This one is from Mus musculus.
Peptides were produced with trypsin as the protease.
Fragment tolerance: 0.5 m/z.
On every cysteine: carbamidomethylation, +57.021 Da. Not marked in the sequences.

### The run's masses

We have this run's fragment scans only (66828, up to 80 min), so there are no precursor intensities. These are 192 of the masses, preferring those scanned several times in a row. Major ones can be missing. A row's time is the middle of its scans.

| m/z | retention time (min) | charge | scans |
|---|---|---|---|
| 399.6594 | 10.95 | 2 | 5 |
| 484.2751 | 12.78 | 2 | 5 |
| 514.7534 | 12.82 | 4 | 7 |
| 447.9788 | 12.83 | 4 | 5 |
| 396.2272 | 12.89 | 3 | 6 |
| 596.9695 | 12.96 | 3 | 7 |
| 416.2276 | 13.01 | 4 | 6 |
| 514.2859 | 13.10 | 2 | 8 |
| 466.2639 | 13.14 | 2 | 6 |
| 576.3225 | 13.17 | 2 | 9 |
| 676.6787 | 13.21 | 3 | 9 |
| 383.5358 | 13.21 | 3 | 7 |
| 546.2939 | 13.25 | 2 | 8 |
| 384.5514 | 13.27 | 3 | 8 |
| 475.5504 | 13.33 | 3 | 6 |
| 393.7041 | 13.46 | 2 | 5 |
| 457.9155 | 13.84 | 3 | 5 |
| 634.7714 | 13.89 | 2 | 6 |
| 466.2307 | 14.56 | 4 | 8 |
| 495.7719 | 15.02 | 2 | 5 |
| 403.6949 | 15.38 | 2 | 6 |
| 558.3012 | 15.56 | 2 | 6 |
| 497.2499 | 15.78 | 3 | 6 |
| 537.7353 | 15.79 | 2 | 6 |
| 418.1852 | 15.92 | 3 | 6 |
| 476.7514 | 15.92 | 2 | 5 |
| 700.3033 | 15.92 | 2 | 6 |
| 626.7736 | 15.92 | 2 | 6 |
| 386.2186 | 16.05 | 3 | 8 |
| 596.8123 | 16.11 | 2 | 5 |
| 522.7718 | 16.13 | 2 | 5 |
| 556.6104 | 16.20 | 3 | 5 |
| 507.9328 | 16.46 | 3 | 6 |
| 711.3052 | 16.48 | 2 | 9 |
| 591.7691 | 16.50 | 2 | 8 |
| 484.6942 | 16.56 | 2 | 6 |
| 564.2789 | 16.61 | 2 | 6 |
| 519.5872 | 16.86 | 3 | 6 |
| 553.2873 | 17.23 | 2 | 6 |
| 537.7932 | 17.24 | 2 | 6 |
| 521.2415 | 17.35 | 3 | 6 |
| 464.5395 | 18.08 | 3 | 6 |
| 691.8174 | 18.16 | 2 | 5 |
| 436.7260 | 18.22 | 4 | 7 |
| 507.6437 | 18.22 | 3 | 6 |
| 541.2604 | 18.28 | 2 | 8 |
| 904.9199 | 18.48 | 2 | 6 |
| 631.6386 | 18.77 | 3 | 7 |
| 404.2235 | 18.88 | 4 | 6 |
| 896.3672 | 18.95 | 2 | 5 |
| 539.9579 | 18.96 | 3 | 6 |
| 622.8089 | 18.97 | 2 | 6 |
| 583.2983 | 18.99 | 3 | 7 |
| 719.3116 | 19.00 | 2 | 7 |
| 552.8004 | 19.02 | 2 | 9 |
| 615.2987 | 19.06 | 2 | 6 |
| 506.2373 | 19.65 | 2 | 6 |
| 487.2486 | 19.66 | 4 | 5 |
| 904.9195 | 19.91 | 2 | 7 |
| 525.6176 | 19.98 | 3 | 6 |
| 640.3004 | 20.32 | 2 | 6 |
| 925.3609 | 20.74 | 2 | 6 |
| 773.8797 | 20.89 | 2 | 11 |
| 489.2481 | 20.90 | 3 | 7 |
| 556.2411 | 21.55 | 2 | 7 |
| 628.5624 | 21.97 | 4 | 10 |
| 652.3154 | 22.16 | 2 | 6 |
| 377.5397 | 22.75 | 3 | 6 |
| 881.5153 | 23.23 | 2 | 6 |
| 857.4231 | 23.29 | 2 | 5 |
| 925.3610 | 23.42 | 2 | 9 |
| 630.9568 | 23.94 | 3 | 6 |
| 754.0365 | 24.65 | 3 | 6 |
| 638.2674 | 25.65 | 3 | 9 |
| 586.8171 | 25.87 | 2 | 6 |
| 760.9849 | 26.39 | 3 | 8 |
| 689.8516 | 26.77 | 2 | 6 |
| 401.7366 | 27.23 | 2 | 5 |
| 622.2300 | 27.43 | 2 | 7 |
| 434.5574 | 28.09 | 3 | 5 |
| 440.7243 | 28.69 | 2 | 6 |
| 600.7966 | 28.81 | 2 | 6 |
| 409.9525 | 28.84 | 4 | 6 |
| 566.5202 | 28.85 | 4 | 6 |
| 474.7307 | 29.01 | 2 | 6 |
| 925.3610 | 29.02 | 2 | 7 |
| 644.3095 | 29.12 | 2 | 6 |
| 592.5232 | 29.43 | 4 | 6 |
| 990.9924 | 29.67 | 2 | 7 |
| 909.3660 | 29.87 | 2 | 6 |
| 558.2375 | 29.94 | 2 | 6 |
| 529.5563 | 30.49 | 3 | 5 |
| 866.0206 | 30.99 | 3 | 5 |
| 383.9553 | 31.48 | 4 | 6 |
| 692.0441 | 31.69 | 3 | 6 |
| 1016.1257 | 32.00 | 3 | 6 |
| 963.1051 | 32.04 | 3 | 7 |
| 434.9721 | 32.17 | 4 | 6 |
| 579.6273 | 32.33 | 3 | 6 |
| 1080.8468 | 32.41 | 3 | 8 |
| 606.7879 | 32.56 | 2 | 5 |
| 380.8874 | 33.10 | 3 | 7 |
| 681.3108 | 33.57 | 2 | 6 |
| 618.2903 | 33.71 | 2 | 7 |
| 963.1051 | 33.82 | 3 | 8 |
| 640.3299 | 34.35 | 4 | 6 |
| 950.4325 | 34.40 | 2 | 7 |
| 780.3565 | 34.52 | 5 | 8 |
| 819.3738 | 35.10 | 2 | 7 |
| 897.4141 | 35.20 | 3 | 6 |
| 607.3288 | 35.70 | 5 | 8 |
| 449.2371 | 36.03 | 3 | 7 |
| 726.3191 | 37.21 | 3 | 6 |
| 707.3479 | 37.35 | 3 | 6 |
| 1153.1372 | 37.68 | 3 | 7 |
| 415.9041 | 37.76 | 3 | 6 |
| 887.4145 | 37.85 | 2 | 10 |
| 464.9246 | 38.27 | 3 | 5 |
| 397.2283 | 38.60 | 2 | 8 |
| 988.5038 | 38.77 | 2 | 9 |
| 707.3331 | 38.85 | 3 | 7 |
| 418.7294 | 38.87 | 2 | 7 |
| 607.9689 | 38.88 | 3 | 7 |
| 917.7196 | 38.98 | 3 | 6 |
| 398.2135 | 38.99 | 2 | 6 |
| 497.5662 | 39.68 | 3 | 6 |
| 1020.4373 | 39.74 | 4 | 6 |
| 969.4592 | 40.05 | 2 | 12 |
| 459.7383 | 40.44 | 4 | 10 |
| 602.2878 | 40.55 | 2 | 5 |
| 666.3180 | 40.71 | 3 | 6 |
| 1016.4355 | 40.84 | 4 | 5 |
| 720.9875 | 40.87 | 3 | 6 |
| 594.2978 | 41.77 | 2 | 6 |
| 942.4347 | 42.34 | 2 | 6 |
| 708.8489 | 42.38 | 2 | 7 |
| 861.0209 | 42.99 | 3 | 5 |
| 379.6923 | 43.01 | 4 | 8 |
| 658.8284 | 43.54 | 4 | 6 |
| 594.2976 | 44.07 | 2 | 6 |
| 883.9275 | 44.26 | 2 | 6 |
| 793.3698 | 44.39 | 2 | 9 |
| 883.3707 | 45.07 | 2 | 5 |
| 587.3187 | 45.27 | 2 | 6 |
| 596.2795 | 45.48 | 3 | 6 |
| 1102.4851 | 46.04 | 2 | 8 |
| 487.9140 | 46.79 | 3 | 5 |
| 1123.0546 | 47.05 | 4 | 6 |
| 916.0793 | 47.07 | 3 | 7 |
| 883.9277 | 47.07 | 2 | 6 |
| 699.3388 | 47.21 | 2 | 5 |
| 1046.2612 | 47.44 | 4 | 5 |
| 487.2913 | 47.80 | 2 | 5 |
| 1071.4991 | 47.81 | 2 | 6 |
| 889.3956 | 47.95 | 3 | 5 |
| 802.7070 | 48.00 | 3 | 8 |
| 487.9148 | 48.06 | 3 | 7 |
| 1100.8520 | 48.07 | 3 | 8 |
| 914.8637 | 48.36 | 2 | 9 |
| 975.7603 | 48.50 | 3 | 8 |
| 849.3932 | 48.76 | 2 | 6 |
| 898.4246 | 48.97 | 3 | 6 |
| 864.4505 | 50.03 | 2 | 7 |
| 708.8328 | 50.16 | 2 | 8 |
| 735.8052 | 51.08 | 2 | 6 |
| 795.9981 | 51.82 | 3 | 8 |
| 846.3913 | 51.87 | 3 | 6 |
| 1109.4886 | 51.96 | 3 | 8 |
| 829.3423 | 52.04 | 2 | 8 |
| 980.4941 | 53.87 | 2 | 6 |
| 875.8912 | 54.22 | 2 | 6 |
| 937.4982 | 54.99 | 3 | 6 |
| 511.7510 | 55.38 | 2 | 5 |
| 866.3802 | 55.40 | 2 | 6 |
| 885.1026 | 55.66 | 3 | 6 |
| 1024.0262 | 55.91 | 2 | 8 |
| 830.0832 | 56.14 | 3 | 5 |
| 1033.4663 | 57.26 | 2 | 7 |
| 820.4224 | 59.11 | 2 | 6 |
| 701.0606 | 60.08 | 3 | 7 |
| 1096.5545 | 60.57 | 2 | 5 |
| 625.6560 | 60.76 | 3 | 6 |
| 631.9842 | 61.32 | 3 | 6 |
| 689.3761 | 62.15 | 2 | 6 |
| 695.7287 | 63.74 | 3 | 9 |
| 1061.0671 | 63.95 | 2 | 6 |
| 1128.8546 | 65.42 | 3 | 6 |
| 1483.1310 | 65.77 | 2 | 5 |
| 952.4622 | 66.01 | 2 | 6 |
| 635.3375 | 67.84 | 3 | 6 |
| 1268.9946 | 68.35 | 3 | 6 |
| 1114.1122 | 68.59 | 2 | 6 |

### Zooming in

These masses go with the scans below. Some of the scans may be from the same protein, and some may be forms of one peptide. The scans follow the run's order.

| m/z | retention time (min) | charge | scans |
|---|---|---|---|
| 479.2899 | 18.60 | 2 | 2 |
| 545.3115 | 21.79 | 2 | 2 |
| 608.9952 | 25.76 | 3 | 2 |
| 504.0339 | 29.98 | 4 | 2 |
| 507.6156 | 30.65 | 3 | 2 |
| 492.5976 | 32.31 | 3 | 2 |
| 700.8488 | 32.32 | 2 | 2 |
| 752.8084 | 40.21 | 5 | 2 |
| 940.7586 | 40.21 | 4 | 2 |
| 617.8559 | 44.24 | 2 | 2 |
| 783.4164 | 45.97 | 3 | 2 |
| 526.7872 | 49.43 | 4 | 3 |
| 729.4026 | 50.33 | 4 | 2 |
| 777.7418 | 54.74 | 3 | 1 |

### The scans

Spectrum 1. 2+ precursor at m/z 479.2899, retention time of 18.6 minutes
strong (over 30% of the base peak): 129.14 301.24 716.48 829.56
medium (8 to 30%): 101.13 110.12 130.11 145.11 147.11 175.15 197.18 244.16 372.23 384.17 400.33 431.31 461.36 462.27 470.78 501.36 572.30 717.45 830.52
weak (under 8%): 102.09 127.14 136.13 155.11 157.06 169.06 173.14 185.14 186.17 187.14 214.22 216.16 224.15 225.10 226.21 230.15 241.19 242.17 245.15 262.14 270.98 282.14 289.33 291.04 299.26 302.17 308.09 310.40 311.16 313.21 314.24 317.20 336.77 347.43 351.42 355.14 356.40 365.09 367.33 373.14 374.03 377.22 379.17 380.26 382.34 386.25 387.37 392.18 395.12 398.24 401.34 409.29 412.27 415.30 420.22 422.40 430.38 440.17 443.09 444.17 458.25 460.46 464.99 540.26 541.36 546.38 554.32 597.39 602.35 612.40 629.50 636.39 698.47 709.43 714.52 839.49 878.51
Sequence: KLSQTVGPK
Confidence: firm, 99%
Protein: Nascent polypeptide-associated complex subunit alpha, muscle-specific form (Naca, P70670)
Peak labels: [(101.13, "a1"), (129.14, "y1-H2O"), (147.11, "y1"), (214.22, "a2"), (224.15, "b2-H2O"), (226.21, "y2-H2O"), (244.16, "y2"), (301.24, "y3 or a3"), (400.33, "y4"), (401.34, "y4 isotope"), (501.36, "y5"), (541.36, "b5-NH3"), (612.40, "y6-NH3"), (698.47, "y7-H2O"), (714.52, "b7"), (716.48, "y7"), (717.45, "y7 isotope"), (829.56, "y8"), (830.52, "y8 isotope")]

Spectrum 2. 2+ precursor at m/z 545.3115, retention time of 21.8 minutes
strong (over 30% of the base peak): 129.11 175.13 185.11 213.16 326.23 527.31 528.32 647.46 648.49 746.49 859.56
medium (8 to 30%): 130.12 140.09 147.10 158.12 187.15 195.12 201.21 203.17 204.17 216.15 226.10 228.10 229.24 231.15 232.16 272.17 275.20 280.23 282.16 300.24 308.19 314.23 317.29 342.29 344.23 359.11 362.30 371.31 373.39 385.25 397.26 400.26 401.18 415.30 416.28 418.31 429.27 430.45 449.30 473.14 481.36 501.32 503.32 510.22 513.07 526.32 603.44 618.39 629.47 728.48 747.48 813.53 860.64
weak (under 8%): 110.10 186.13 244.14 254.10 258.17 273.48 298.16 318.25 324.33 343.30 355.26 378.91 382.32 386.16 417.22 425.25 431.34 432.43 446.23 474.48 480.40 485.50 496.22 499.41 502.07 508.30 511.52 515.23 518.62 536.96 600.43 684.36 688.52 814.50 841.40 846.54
Sequence: ETLVTPSSKK
Confidence: firm, 99%
Protein: Nascent polypeptide-associated complex subunit alpha, muscle-specific form (Naca, P70670)
Peak labels: [(129.11, "y1-H2O"), (147.10, "y1"), (203.17, "a2"), (213.16, "b2-H2O"), (231.15, "b2"), (258.17, "y2-NH3"), (275.20, "y2"), (324.33, "y6^2"), (326.23, "b3-H2O"), (344.23, "b3"), (362.30, "y3"), (415.30, "a4"), (425.25, "b4-H2O"), (449.30, "y4"), (526.32, "b5-H2O"), (647.46, "y6"), (648.49, "y6 isotope"), (728.48, "b7 or y7-H2O"), (746.49, "y7"), (747.48, "y7 isotope"), (859.56, "y8"), (860.64, "y8 isotope")]

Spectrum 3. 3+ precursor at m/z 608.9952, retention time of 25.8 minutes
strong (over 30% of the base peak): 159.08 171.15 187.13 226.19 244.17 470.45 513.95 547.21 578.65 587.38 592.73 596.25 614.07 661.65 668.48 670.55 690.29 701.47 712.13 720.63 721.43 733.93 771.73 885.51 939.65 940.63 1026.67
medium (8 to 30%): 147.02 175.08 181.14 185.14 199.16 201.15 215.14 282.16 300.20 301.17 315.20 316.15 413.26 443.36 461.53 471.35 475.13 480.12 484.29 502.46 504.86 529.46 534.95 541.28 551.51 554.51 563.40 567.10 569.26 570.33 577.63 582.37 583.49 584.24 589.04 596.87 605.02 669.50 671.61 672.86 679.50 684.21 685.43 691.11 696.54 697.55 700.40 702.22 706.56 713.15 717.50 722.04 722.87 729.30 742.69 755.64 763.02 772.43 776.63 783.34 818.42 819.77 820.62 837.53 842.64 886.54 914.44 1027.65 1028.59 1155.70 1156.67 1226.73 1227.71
Sequence: DAPTTLAESPSSPKKAPK
Confidence: firm, 99%
Protein: Nascent polypeptide-associated complex subunit alpha, muscle-specific form (Naca, P70670)
Peak labels: [(159.08, "a2"), (187.13, "b2"), (226.19, "y2-H2O"), (244.17, "y2"), (315.20, "y3"), (443.36, "y4"), (470.45, "y9^2"), (513.95, "y10^2"), (547.21, "y16^3"), (578.65, "y11^2"), (614.07, "y12^2"), (668.48, "y6"), (670.55, "y13^2"), (755.64, "y7"), (771.73, "y15^2"), (842.64, "y8"), (939.65, "y9"), (940.63, "y9 isotope"), (1026.67, "y10"), (1027.65, "y10 isotope"), (1155.70, "y11"), (1156.67, "y11 isotope"), (1226.73, "y12"), (1227.71, "y12 isotope")]

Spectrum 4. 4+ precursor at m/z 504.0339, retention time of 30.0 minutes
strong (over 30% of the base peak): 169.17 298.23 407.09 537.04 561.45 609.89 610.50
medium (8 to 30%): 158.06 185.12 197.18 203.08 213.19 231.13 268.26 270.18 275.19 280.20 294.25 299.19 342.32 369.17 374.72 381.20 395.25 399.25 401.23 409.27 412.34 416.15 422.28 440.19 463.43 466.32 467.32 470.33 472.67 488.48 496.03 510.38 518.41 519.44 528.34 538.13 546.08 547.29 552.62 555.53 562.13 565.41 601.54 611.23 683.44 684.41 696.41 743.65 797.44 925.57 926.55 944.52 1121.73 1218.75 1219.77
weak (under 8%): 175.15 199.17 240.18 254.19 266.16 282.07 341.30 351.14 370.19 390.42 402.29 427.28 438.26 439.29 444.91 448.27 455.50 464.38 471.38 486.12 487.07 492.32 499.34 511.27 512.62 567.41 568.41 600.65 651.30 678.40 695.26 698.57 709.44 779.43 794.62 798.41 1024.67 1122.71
Sequence: ETPVTPAVPPVKNPSSHKK
Confidence: firm, 99%
Protein: Nascent polypeptide-associated complex subunit alpha, muscle-specific form (Naca, P70670)
Peak labels: [(203.08, "a2"), (213.19, "b2-H2O"), (231.13, "b2"), (275.19, "y2"), (342.32, "y6^2 or y9^3"), (374.72, "y10^3"), (395.25, "y3-NH3"), (399.25, "y7^2 or a4"), (407.09, "y11^3"), (409.27, "b4-H2O"), (412.34, "y3"), (427.28, "b4"), (440.19, "y12^3"), (463.43, "y8^2"), (499.34, "y4"), (510.38, "b5-H2O"), (511.27, "b5-H2O isotope"), (528.34, "b5"), (561.45, "y10^2"), (609.89, "y11^2"), (678.40, "b7-H2O"), (683.44, "y6"), (684.41, "y6 isotope"), (695.26, "y13^2"), (696.41, "b7"), (743.65, "y14^2"), (779.43, "y7-H2O"), (797.44, "y7"), (798.41, "y7 isotope"), (925.57, "y8"), (1024.67, "y9"), (1121.73, "y10"), (1122.71, "y10 isotope"), (1218.75, "y11"), (1219.77, "y11 isotope")]

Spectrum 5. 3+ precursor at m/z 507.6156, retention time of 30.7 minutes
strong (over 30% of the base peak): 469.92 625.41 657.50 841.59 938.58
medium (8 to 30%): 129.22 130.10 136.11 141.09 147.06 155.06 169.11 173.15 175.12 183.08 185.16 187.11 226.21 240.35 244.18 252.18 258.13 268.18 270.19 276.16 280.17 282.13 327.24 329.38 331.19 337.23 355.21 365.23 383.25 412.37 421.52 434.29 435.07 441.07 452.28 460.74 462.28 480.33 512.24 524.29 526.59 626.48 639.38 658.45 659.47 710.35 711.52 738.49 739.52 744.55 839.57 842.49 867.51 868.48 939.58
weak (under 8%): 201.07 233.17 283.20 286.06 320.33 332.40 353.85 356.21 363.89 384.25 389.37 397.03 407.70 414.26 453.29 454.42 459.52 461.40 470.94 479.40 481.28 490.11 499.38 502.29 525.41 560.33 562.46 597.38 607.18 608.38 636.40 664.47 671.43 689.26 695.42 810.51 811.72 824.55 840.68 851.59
Sequence: EAPATLPPSPTKSPK
Confidence: firm, 99%
Protein: Nascent polypeptide-associated complex subunit alpha, muscle-specific form (Naca, P70670)
Peak labels: [(130.10, "y1-NH3"), (147.06, "y1"), (173.15, "a2"), (183.08, "b2-H2O"), (201.07, "b2"), (226.21, "y2-H2O"), (244.18, "y2"), (270.19, "a3"), (280.17, "b3-H2O"), (329.38, "y6^2"), (331.19, "y3"), (389.37, "b8^2"), (421.52, "y8^2"), (452.28, "b5-H2O"), (459.52, "y4"), (469.92, "y9^2"), (526.59, "y10^2"), (560.33, "y5"), (639.38, "b13^2 or y6-H2O"), (657.50, "y6"), (658.45, "y6 isotope"), (744.55, "y7"), (841.59, "y8"), (842.49, "y8 isotope"), (938.58, "y9"), (939.58, "y9 isotope")]

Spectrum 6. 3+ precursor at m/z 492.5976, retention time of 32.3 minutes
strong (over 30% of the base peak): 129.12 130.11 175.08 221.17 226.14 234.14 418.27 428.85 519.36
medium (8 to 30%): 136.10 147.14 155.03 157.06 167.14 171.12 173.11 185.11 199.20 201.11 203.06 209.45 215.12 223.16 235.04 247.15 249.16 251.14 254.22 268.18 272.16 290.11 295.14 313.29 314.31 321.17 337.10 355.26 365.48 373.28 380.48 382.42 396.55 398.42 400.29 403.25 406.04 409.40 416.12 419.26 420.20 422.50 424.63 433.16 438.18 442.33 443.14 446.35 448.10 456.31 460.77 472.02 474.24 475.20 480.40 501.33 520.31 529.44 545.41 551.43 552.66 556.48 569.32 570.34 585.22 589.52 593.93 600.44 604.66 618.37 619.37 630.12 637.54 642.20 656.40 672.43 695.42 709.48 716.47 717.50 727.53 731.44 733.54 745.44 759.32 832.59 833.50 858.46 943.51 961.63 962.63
Sequence: MASPKETLVTPSSK
Confidence: firm, 99%
Protein: Nascent polypeptide-associated complex subunit alpha, muscle-specific form (Naca, P70670)
Peak labels: [(129.12, "y1-H2O"), (147.14, "y1"), (175.08, "a2"), (185.11, "b2-H2O"), (203.06, "b2"), (234.14, "y2"), (272.16, "b3-H2O"), (290.11, "b3"), (321.17, "y3"), (373.28, "b7^2"), (418.27, "y4"), (419.26, "y4 isotope"), (501.33, "y5-H2O"), (519.36, "y5"), (520.31, "y5 isotope"), (545.41, "y10^2"), (593.93, "y11^2"), (618.37, "y6"), (619.37, "y6 isotope"), (637.54, "y12^2"), (731.44, "y7"), (745.44, "b7"), (832.59, "y8"), (858.46, "b8"), (961.63, "y9"), (962.63, "y9 isotope")]

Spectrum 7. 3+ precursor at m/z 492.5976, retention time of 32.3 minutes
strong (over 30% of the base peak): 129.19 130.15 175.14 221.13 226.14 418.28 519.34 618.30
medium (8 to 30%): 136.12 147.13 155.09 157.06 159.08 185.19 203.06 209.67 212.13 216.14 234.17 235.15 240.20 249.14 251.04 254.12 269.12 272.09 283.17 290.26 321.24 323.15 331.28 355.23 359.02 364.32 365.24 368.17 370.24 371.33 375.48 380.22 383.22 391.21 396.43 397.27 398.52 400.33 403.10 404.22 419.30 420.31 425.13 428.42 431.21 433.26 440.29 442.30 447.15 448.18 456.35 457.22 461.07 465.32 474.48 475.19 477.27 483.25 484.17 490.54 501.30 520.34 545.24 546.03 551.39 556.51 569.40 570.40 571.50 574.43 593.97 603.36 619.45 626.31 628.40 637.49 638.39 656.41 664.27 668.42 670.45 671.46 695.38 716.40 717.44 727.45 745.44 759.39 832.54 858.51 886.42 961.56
Same precursor as scan 6 and at about the same time. The peaks in common include scan 6's y3, y4, y5, y6, y8, y9, y11^2 and y12^2.
Sequence: MASPKETLVTPSSK
Confidence: firm, 99%
Protein: Nascent polypeptide-associated complex subunit alpha, muscle-specific form (Naca, P70670)
Peak labels: [(129.19, "y1-H2O"), (147.13, "y1"), (175.14, "a2"), (203.06, "b2"), (216.14, "y2-H2O"), (234.17, "y2"), (290.26, "b3"), (321.24, "y3"), (418.28, "y4"), (419.30, "y4 isotope"), (501.30, "y5-H2O"), (519.34, "y5"), (520.34, "y5 isotope"), (593.97, "y11^2"), (618.30, "y6"), (619.45, "y6 isotope"), (626.31, "b6-H2O"), (637.49, "y12^2"), (745.44, "b7"), (832.54, "y8"), (858.51, "b8"), (961.56, "y9")]

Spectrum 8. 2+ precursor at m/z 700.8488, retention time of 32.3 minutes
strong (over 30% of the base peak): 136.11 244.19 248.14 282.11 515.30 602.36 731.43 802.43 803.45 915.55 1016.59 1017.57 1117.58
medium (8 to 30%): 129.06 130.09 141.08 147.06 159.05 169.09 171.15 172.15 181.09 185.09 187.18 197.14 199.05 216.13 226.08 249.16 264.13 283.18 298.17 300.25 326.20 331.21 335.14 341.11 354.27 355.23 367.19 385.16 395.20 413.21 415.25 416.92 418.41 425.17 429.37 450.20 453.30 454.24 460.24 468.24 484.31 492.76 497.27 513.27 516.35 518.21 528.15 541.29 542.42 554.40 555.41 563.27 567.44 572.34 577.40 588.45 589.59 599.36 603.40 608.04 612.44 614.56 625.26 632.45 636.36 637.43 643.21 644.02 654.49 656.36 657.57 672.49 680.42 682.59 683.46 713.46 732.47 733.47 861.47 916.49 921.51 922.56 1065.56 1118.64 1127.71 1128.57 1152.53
Compared with scan 3, this peptide measures about 424.28 Da lighter. The peaks in common include that scan's b2 and y2. Moved by the same mass: scan 3's y7 to 331.21 (y3 here), y8 to 418.41 (y4 here), y9 to 515.30 (y5 here), y10 to 602.36 (y6 here), y11 to 731.43 (y7 here).
Sequence: DAPTTLAESPSSPK
Confidence: firm, 99%
Protein: Nascent polypeptide-associated complex subunit alpha, muscle-specific form (Naca, P70670)
Peak labels: [(147.06, "y1"), (159.05, "a2"), (169.09, "b2-H2O"), (187.18, "b2"), (244.19, "y2"), (331.21, "y3"), (367.19, "b4-H2O"), (385.16, "b4"), (418.41, "y4"), (468.24, "b5-H2O"), (497.27, "y5-H2O"), (515.30, "y5"), (516.35, "y5 isotope"), (599.36, "b6"), (602.36, "y6"), (603.40, "y6 isotope"), (608.04, "y12^2"), (731.43, "y7"), (732.47, "y7 isotope"), (802.43, "y8"), (803.45, "y8 isotope"), (915.55, "y9"), (916.49, "y9 isotope"), (1016.59, "y10"), (1017.57, "y10 isotope"), (1117.58, "y11"), (1118.64, "y11 isotope")]

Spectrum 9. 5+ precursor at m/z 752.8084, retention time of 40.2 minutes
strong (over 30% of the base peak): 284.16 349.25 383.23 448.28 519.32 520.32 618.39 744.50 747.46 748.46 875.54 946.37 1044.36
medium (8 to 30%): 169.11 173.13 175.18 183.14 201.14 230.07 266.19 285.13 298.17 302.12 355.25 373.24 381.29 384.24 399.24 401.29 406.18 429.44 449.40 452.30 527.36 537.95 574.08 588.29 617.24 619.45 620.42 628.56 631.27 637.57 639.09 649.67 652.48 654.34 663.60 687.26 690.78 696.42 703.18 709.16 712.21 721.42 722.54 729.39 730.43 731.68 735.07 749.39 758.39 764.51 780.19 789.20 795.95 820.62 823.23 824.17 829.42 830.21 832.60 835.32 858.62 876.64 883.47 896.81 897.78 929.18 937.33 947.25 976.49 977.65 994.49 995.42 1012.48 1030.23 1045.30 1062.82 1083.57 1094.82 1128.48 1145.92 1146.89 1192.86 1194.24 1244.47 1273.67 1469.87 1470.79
Sequence: VTTVPPEKPATPQKASATTASKVPVPAETQEVAVSSR
Confidence: firm, 99%
Protein: Nascent polypeptide-associated complex subunit alpha, muscle-specific form (Naca, P70670)
Peak labels: [(173.13, "a2"), (175.18, "y1"), (183.14, "b2-H2O"), (201.14, "b2"), (284.16, "b3-H2O"), (302.12, "b3"), (349.25, "y3"), (373.24, "a4"), (383.23, "b4-H2O"), (384.24, "b4-H2O isotope"), (401.29, "b4"), (448.28, "y4"), (449.40, "y4 isotope"), (519.32, "y5"), (520.32, "y5 isotope"), (618.39, "y6"), (619.45, "y6 isotope"), (637.57, "y12^2"), (696.42, "a7"), (729.39, "y7-H2O"), (747.46, "y7"), (748.46, "y7 isotope"), (875.54, "y8"), (876.64, "y8 isotope"), (976.49, "y9"), (977.65, "y9 isotope"), (1244.47, "b25^2"), (1273.67, "y12"), (1469.87, "y14"), (1470.79, "y14 isotope")]

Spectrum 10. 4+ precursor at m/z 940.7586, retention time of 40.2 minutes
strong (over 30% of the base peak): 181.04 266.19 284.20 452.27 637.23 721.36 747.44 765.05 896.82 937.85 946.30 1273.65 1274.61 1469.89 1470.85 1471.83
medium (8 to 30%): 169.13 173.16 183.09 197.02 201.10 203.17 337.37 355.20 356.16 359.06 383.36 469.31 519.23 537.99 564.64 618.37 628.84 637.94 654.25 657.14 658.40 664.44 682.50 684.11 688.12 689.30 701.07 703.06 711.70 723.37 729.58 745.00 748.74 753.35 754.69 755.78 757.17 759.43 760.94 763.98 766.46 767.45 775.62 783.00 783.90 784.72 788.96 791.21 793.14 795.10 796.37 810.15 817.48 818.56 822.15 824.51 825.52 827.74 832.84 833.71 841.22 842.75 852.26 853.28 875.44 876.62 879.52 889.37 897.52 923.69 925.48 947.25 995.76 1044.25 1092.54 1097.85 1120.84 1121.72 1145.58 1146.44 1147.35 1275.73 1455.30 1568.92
The same neutral mass as scan 9, in a different charge state and at about the same time. Recurring here: scan 9's b2, y5, y6, y7, y8, y12 and y14.
Sequence: VTTVPPEKPATPQKASATTASKVPVPAETQEVAVSSR
Confidence: good, 90%
Protein: Nascent polypeptide-associated complex subunit alpha, muscle-specific form (Naca, P70670)
Peak labels: [(173.16, "a2"), (183.09, "b2-H2O"), (201.10, "b2"), (284.20, "b3-H2O"), (519.23, "y5"), (618.37, "y6"), (747.44, "y7"), (824.51, "a8"), (875.44, "y8"), (937.85, "y28^3"), (1146.44, "b23^2"), (1273.65, "y12"), (1274.61, "y12 isotope"), (1469.89, "y14"), (1470.85, "y14 isotope"), (1568.92, "y15")]

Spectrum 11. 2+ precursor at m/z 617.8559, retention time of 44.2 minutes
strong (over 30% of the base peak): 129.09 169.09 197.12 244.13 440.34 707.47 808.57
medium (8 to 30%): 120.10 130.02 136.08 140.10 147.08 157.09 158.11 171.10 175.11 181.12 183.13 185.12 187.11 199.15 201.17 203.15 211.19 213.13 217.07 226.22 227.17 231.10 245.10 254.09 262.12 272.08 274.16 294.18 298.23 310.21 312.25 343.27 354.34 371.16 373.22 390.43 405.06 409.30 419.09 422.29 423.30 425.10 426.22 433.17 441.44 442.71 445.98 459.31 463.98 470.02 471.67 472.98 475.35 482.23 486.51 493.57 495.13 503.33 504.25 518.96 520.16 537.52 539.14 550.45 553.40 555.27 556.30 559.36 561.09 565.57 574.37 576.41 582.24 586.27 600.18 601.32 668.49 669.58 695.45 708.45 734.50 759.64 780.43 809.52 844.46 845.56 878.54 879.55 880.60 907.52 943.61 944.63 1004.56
Relative to scan 4, this peptide measures about 778.41 Da lighter. Recurring here: scan 4's b2. Moved by the same mass: that scan's y8 to 147.08 (y1 here), y10 to 343.27 (y3 here), y11 to 440.34 (y4 here).
Sequence: ETPVTPAVPPVK
Confidence: good, 95%
Other possibilities: ETPVTPAVPVPK - speculative, 5%
These differ by one swap of neighbours.
Protein: Nascent polypeptide-associated complex subunit alpha, muscle-specific form (Naca, P70670)
Peak labels (best match): [(129.09, "y1-H2O"), (147.08, "y1"), (203.15, "a2"), (213.13, "b2-H2O"), (231.10, "b2"), (310.21, "b3-H2O"), (343.27, "y3"), (409.30, "b4-H2O"), (422.29, "y4-H2O"), (440.34, "y4"), (441.44, "y4 isotope"), (707.47, "y7"), (708.45, "y7 isotope"), (808.57, "y8"), (809.52, "y8 isotope"), (907.52, "y9"), (1004.56, "y10")]

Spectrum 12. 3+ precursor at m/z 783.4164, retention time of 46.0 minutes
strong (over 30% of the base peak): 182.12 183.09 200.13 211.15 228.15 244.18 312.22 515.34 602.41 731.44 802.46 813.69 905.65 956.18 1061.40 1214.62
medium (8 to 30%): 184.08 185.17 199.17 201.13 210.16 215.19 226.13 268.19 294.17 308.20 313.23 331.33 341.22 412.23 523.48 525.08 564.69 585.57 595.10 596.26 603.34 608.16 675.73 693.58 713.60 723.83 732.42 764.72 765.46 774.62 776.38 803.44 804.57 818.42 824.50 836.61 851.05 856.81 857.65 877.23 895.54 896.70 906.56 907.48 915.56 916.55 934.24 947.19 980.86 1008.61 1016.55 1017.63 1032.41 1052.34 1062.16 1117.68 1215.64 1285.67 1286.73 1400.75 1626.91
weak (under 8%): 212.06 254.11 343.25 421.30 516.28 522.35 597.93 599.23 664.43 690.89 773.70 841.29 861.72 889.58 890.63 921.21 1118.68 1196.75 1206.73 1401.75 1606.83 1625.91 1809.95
Relative to scan 8, the neutral mass is about 947.54 Da heavier. The peaks in common include scan 8's y3, y5, y6, y7, y8, y9, y10 and y11.
Sequence: QVPLTPSPKDAPTTLAESPSSPK
Confidence: firm, 99%
Protein: Nascent polypeptide-associated complex subunit alpha, muscle-specific form (Naca, P70670)
Peak labels: [(200.13, "a2"), (210.16, "b2-H2O"), (211.15, "b2-NH3"), (226.13, "y2-H2O"), (228.15, "b2"), (244.18, "y2"), (308.20, "b3-NH3"), (331.33, "y3"), (421.30, "b4-NH3"), (515.34, "y5"), (516.28, "y5 isotope"), (522.35, "b5-NH3"), (602.41, "y6"), (603.34, "y6 isotope"), (608.16, "y12^2 or b12-NH3^2"), (675.73, "y20^3"), (731.44, "y7"), (732.42, "y7 isotope"), (802.46, "y8"), (813.69, "y16^2"), (896.70, "y18-H2O^2"), (905.65, "y18^2"), (915.56, "y9"), (916.55, "y9 isotope"), (947.19, "y19-H2O^2"), (956.18, "y19^2"), (1016.55, "y10"), (1017.63, "y10 isotope"), (1061.40, "y21^2"), (1117.68, "y11"), (1118.68, "y11 isotope"), (1196.75, "y12-H2O"), (1214.62, "y12"), (1215.64, "y12 isotope"), (1285.67, "y13"), (1286.73, "y13 isotope"), (1400.75, "y14"), (1401.75, "y14 isotope"), (1625.91, "y16"), (1809.95, "y18")]

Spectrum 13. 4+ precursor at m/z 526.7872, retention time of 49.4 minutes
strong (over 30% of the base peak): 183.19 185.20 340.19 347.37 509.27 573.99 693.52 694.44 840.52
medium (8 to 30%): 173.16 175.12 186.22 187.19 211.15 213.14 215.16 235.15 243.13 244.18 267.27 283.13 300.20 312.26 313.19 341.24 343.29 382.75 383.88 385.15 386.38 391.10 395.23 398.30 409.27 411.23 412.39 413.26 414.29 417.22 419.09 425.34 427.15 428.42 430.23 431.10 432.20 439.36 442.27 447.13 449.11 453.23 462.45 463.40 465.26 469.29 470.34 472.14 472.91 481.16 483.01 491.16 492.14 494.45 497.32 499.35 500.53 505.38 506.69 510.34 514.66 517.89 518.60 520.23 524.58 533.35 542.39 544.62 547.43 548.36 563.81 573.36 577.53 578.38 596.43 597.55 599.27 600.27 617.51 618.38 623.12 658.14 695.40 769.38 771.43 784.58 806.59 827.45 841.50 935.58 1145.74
Sequence: ETSLEGATAVPLEIPPSHKK
Confidence: firm, 99%
Protein: Nascent polypeptide-associated complex subunit alpha, muscle-specific form (Naca, P70670)
Peak labels: [(347.37, "y6^2"), (412.39, "y3"), (499.35, "y4"), (573.36, "y10^2"), (596.43, "y5"), (599.27, "b6-H2O"), (623.12, "y11^2"), (693.52, "y6"), (694.44, "y6 isotope"), (806.59, "y7"), (935.58, "y8"), (1145.74, "y10")]

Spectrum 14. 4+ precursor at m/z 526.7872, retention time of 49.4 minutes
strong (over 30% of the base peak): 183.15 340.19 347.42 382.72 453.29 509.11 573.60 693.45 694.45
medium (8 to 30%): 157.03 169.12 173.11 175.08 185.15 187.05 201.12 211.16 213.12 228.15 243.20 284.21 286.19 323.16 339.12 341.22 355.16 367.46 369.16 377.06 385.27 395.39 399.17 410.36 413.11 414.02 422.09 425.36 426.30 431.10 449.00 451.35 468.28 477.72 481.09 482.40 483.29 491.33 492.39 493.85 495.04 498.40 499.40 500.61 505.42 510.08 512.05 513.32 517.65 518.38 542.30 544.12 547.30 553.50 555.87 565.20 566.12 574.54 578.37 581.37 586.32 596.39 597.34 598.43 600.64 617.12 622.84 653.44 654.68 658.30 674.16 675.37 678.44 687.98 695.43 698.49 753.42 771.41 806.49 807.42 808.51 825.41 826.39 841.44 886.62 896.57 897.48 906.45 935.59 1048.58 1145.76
Same precursor as scan 13 and at about the same time. The peaks in common include that scan's y5, y6, y6^2, y7, y8, y10, y10^2 and y11^2.
Sequence: ETSLEGATAVPLEIPPSHKK
Confidence: firm, 99%
Protein: Nascent polypeptide-associated complex subunit alpha, muscle-specific form (Naca, P70670)
Peak labels: [(213.12, "b2-H2O"), (347.42, "y6^2"), (382.72, "y10^3"), (431.10, "b4"), (499.40, "y4"), (573.60, "y10^2"), (596.39, "y5"), (597.34, "y5 isotope"), (622.84, "y11^2"), (658.30, "y12^2"), (693.45, "y6"), (694.45, "y6 isotope"), (806.49, "y7"), (935.59, "y8"), (1048.58, "y9"), (1145.76, "y10")]

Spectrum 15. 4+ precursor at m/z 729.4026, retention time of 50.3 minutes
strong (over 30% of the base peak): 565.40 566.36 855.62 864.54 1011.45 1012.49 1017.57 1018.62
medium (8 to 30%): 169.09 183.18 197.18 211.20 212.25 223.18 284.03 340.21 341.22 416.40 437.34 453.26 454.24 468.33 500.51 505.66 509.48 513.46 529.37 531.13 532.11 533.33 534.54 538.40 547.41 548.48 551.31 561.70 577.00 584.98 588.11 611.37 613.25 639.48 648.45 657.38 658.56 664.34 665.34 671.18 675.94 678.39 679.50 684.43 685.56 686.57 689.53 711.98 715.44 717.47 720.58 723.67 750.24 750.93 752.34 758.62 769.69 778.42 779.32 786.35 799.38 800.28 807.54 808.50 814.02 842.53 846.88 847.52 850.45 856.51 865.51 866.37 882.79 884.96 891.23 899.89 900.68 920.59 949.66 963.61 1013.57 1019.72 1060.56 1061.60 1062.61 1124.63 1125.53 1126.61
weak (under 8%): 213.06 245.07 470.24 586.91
Sequence: KLSQTVGPKETSLEGATAVPLEIPPSHK
Confidence: firm, 99%
Protein: Nascent polypeptide-associated complex subunit alpha, muscle-specific form (Naca, P70670)
Peak labels: [(284.03, "y2"), (468.33, "y4"), (470.24, "b9^2"), (565.40, "y5"), (566.36, "y5 isotope"), (657.38, "b6"), (658.56, "b6 isotope"), (678.39, "y6"), (679.50, "y6 isotope"), (685.56, "b13^2"), (750.24, "b14^2"), (807.54, "y7"), (814.02, "b16^2"), (855.62, "b17-H2O^2"), (864.54, "b17^2"), (899.89, "b18^2"), (920.59, "y8"), (949.66, "b19^2"), (1017.57, "y9"), (1018.62, "y9 isotope")]

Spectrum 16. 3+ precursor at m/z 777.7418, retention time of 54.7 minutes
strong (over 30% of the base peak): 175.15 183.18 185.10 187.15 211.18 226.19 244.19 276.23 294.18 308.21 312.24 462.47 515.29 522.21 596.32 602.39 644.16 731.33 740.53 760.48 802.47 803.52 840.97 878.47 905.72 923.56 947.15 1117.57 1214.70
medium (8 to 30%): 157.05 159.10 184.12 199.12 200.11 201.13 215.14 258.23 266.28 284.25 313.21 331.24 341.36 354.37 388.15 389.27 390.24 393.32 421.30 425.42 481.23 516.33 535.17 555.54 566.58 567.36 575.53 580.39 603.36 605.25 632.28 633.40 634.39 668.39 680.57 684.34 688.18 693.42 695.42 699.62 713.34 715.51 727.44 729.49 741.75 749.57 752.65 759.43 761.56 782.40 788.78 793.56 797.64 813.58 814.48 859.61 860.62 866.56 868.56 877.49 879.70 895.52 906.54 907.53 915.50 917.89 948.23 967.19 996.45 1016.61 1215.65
Against scan 12, this peptide measures about 17.02 Da lighter. The peaks in common include that scan's y6, y7, y8, y9, y10, y11, y16^2 and y18^2. Moved by the same mass: that scan's b2 to 211.18.
Sequence: (-17.03)-QVPLTPSPKDAPTTLAESPSSPK
Confidence: firm, 99%
Protein: Nascent polypeptide-associated complex subunit alpha, muscle-specific form (Naca, P70670)
Peak labels: [(183.18, "a2"), (211.18, "b2"), (226.19, "y2-H2O"), (244.19, "y2"), (258.23, "y5^2"), (308.21, "b3"), (331.24, "y3"), (421.30, "b4"), (515.29, "y5"), (516.33, "y5 isotope"), (522.21, "b5"), (602.39, "y6"), (713.34, "y7-H2O"), (731.33, "y7"), (802.47, "y8"), (813.58, "y16^2"), (905.72, "y18^2"), (915.50, "y9"), (1016.61, "y10"), (1117.57, "y11"), (1214.70, "y12 or b12")]

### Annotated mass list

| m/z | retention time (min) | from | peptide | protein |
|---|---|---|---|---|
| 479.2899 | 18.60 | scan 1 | KLSQTVGPK | Naca |
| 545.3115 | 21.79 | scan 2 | ETLVTPSSKK | Naca |
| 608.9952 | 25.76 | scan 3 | DAPTTLAESPSSPKKAPK | Naca |
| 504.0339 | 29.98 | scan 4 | ETPVTPAVPPVKNPSSHKK | Naca |
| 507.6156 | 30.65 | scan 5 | EAPATLPPSPTKSPK | Naca |
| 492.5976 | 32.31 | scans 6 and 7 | MASPKETLVTPSSK | Naca |
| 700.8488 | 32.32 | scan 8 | DAPTTLAESPSSPK | Naca |
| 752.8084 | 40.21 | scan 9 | VTTVPPEKPATPQKASATTASKVPVPAETQEVAVSSR | Naca |
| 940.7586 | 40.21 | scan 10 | VTTVPPEKPATPQKASATTASKVPVPAETQEVAVSSR | Naca |
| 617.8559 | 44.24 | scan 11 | ETPVTPAVPPVK | Naca |
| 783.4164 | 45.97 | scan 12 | QVPLTPSPKDAPTTLAESPSSPK | Naca |
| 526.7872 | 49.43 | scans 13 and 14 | ETSLEGATAVPLEIPPSHKK | Naca |
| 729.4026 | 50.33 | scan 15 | KLSQTVGPKETSLEGATAVPLEIPPSHK | Naca |
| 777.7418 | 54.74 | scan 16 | (-17.03)-QVPLTPSPKDAPTTLAESPSSPK | Naca |

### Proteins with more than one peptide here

- Scans 1, 2, 3, 4, 5, 6, 7, 8, 9, 10, 11, 12, 13, 14, 15 and 16: 12 peptides of Nascent polypeptide-associated complex subunit alpha, muscle-specific form (Naca, P70670). These scans cover residues 1421-1463, 1472-1498, 1507-1562 and 1571-1585 of its 2187 residues.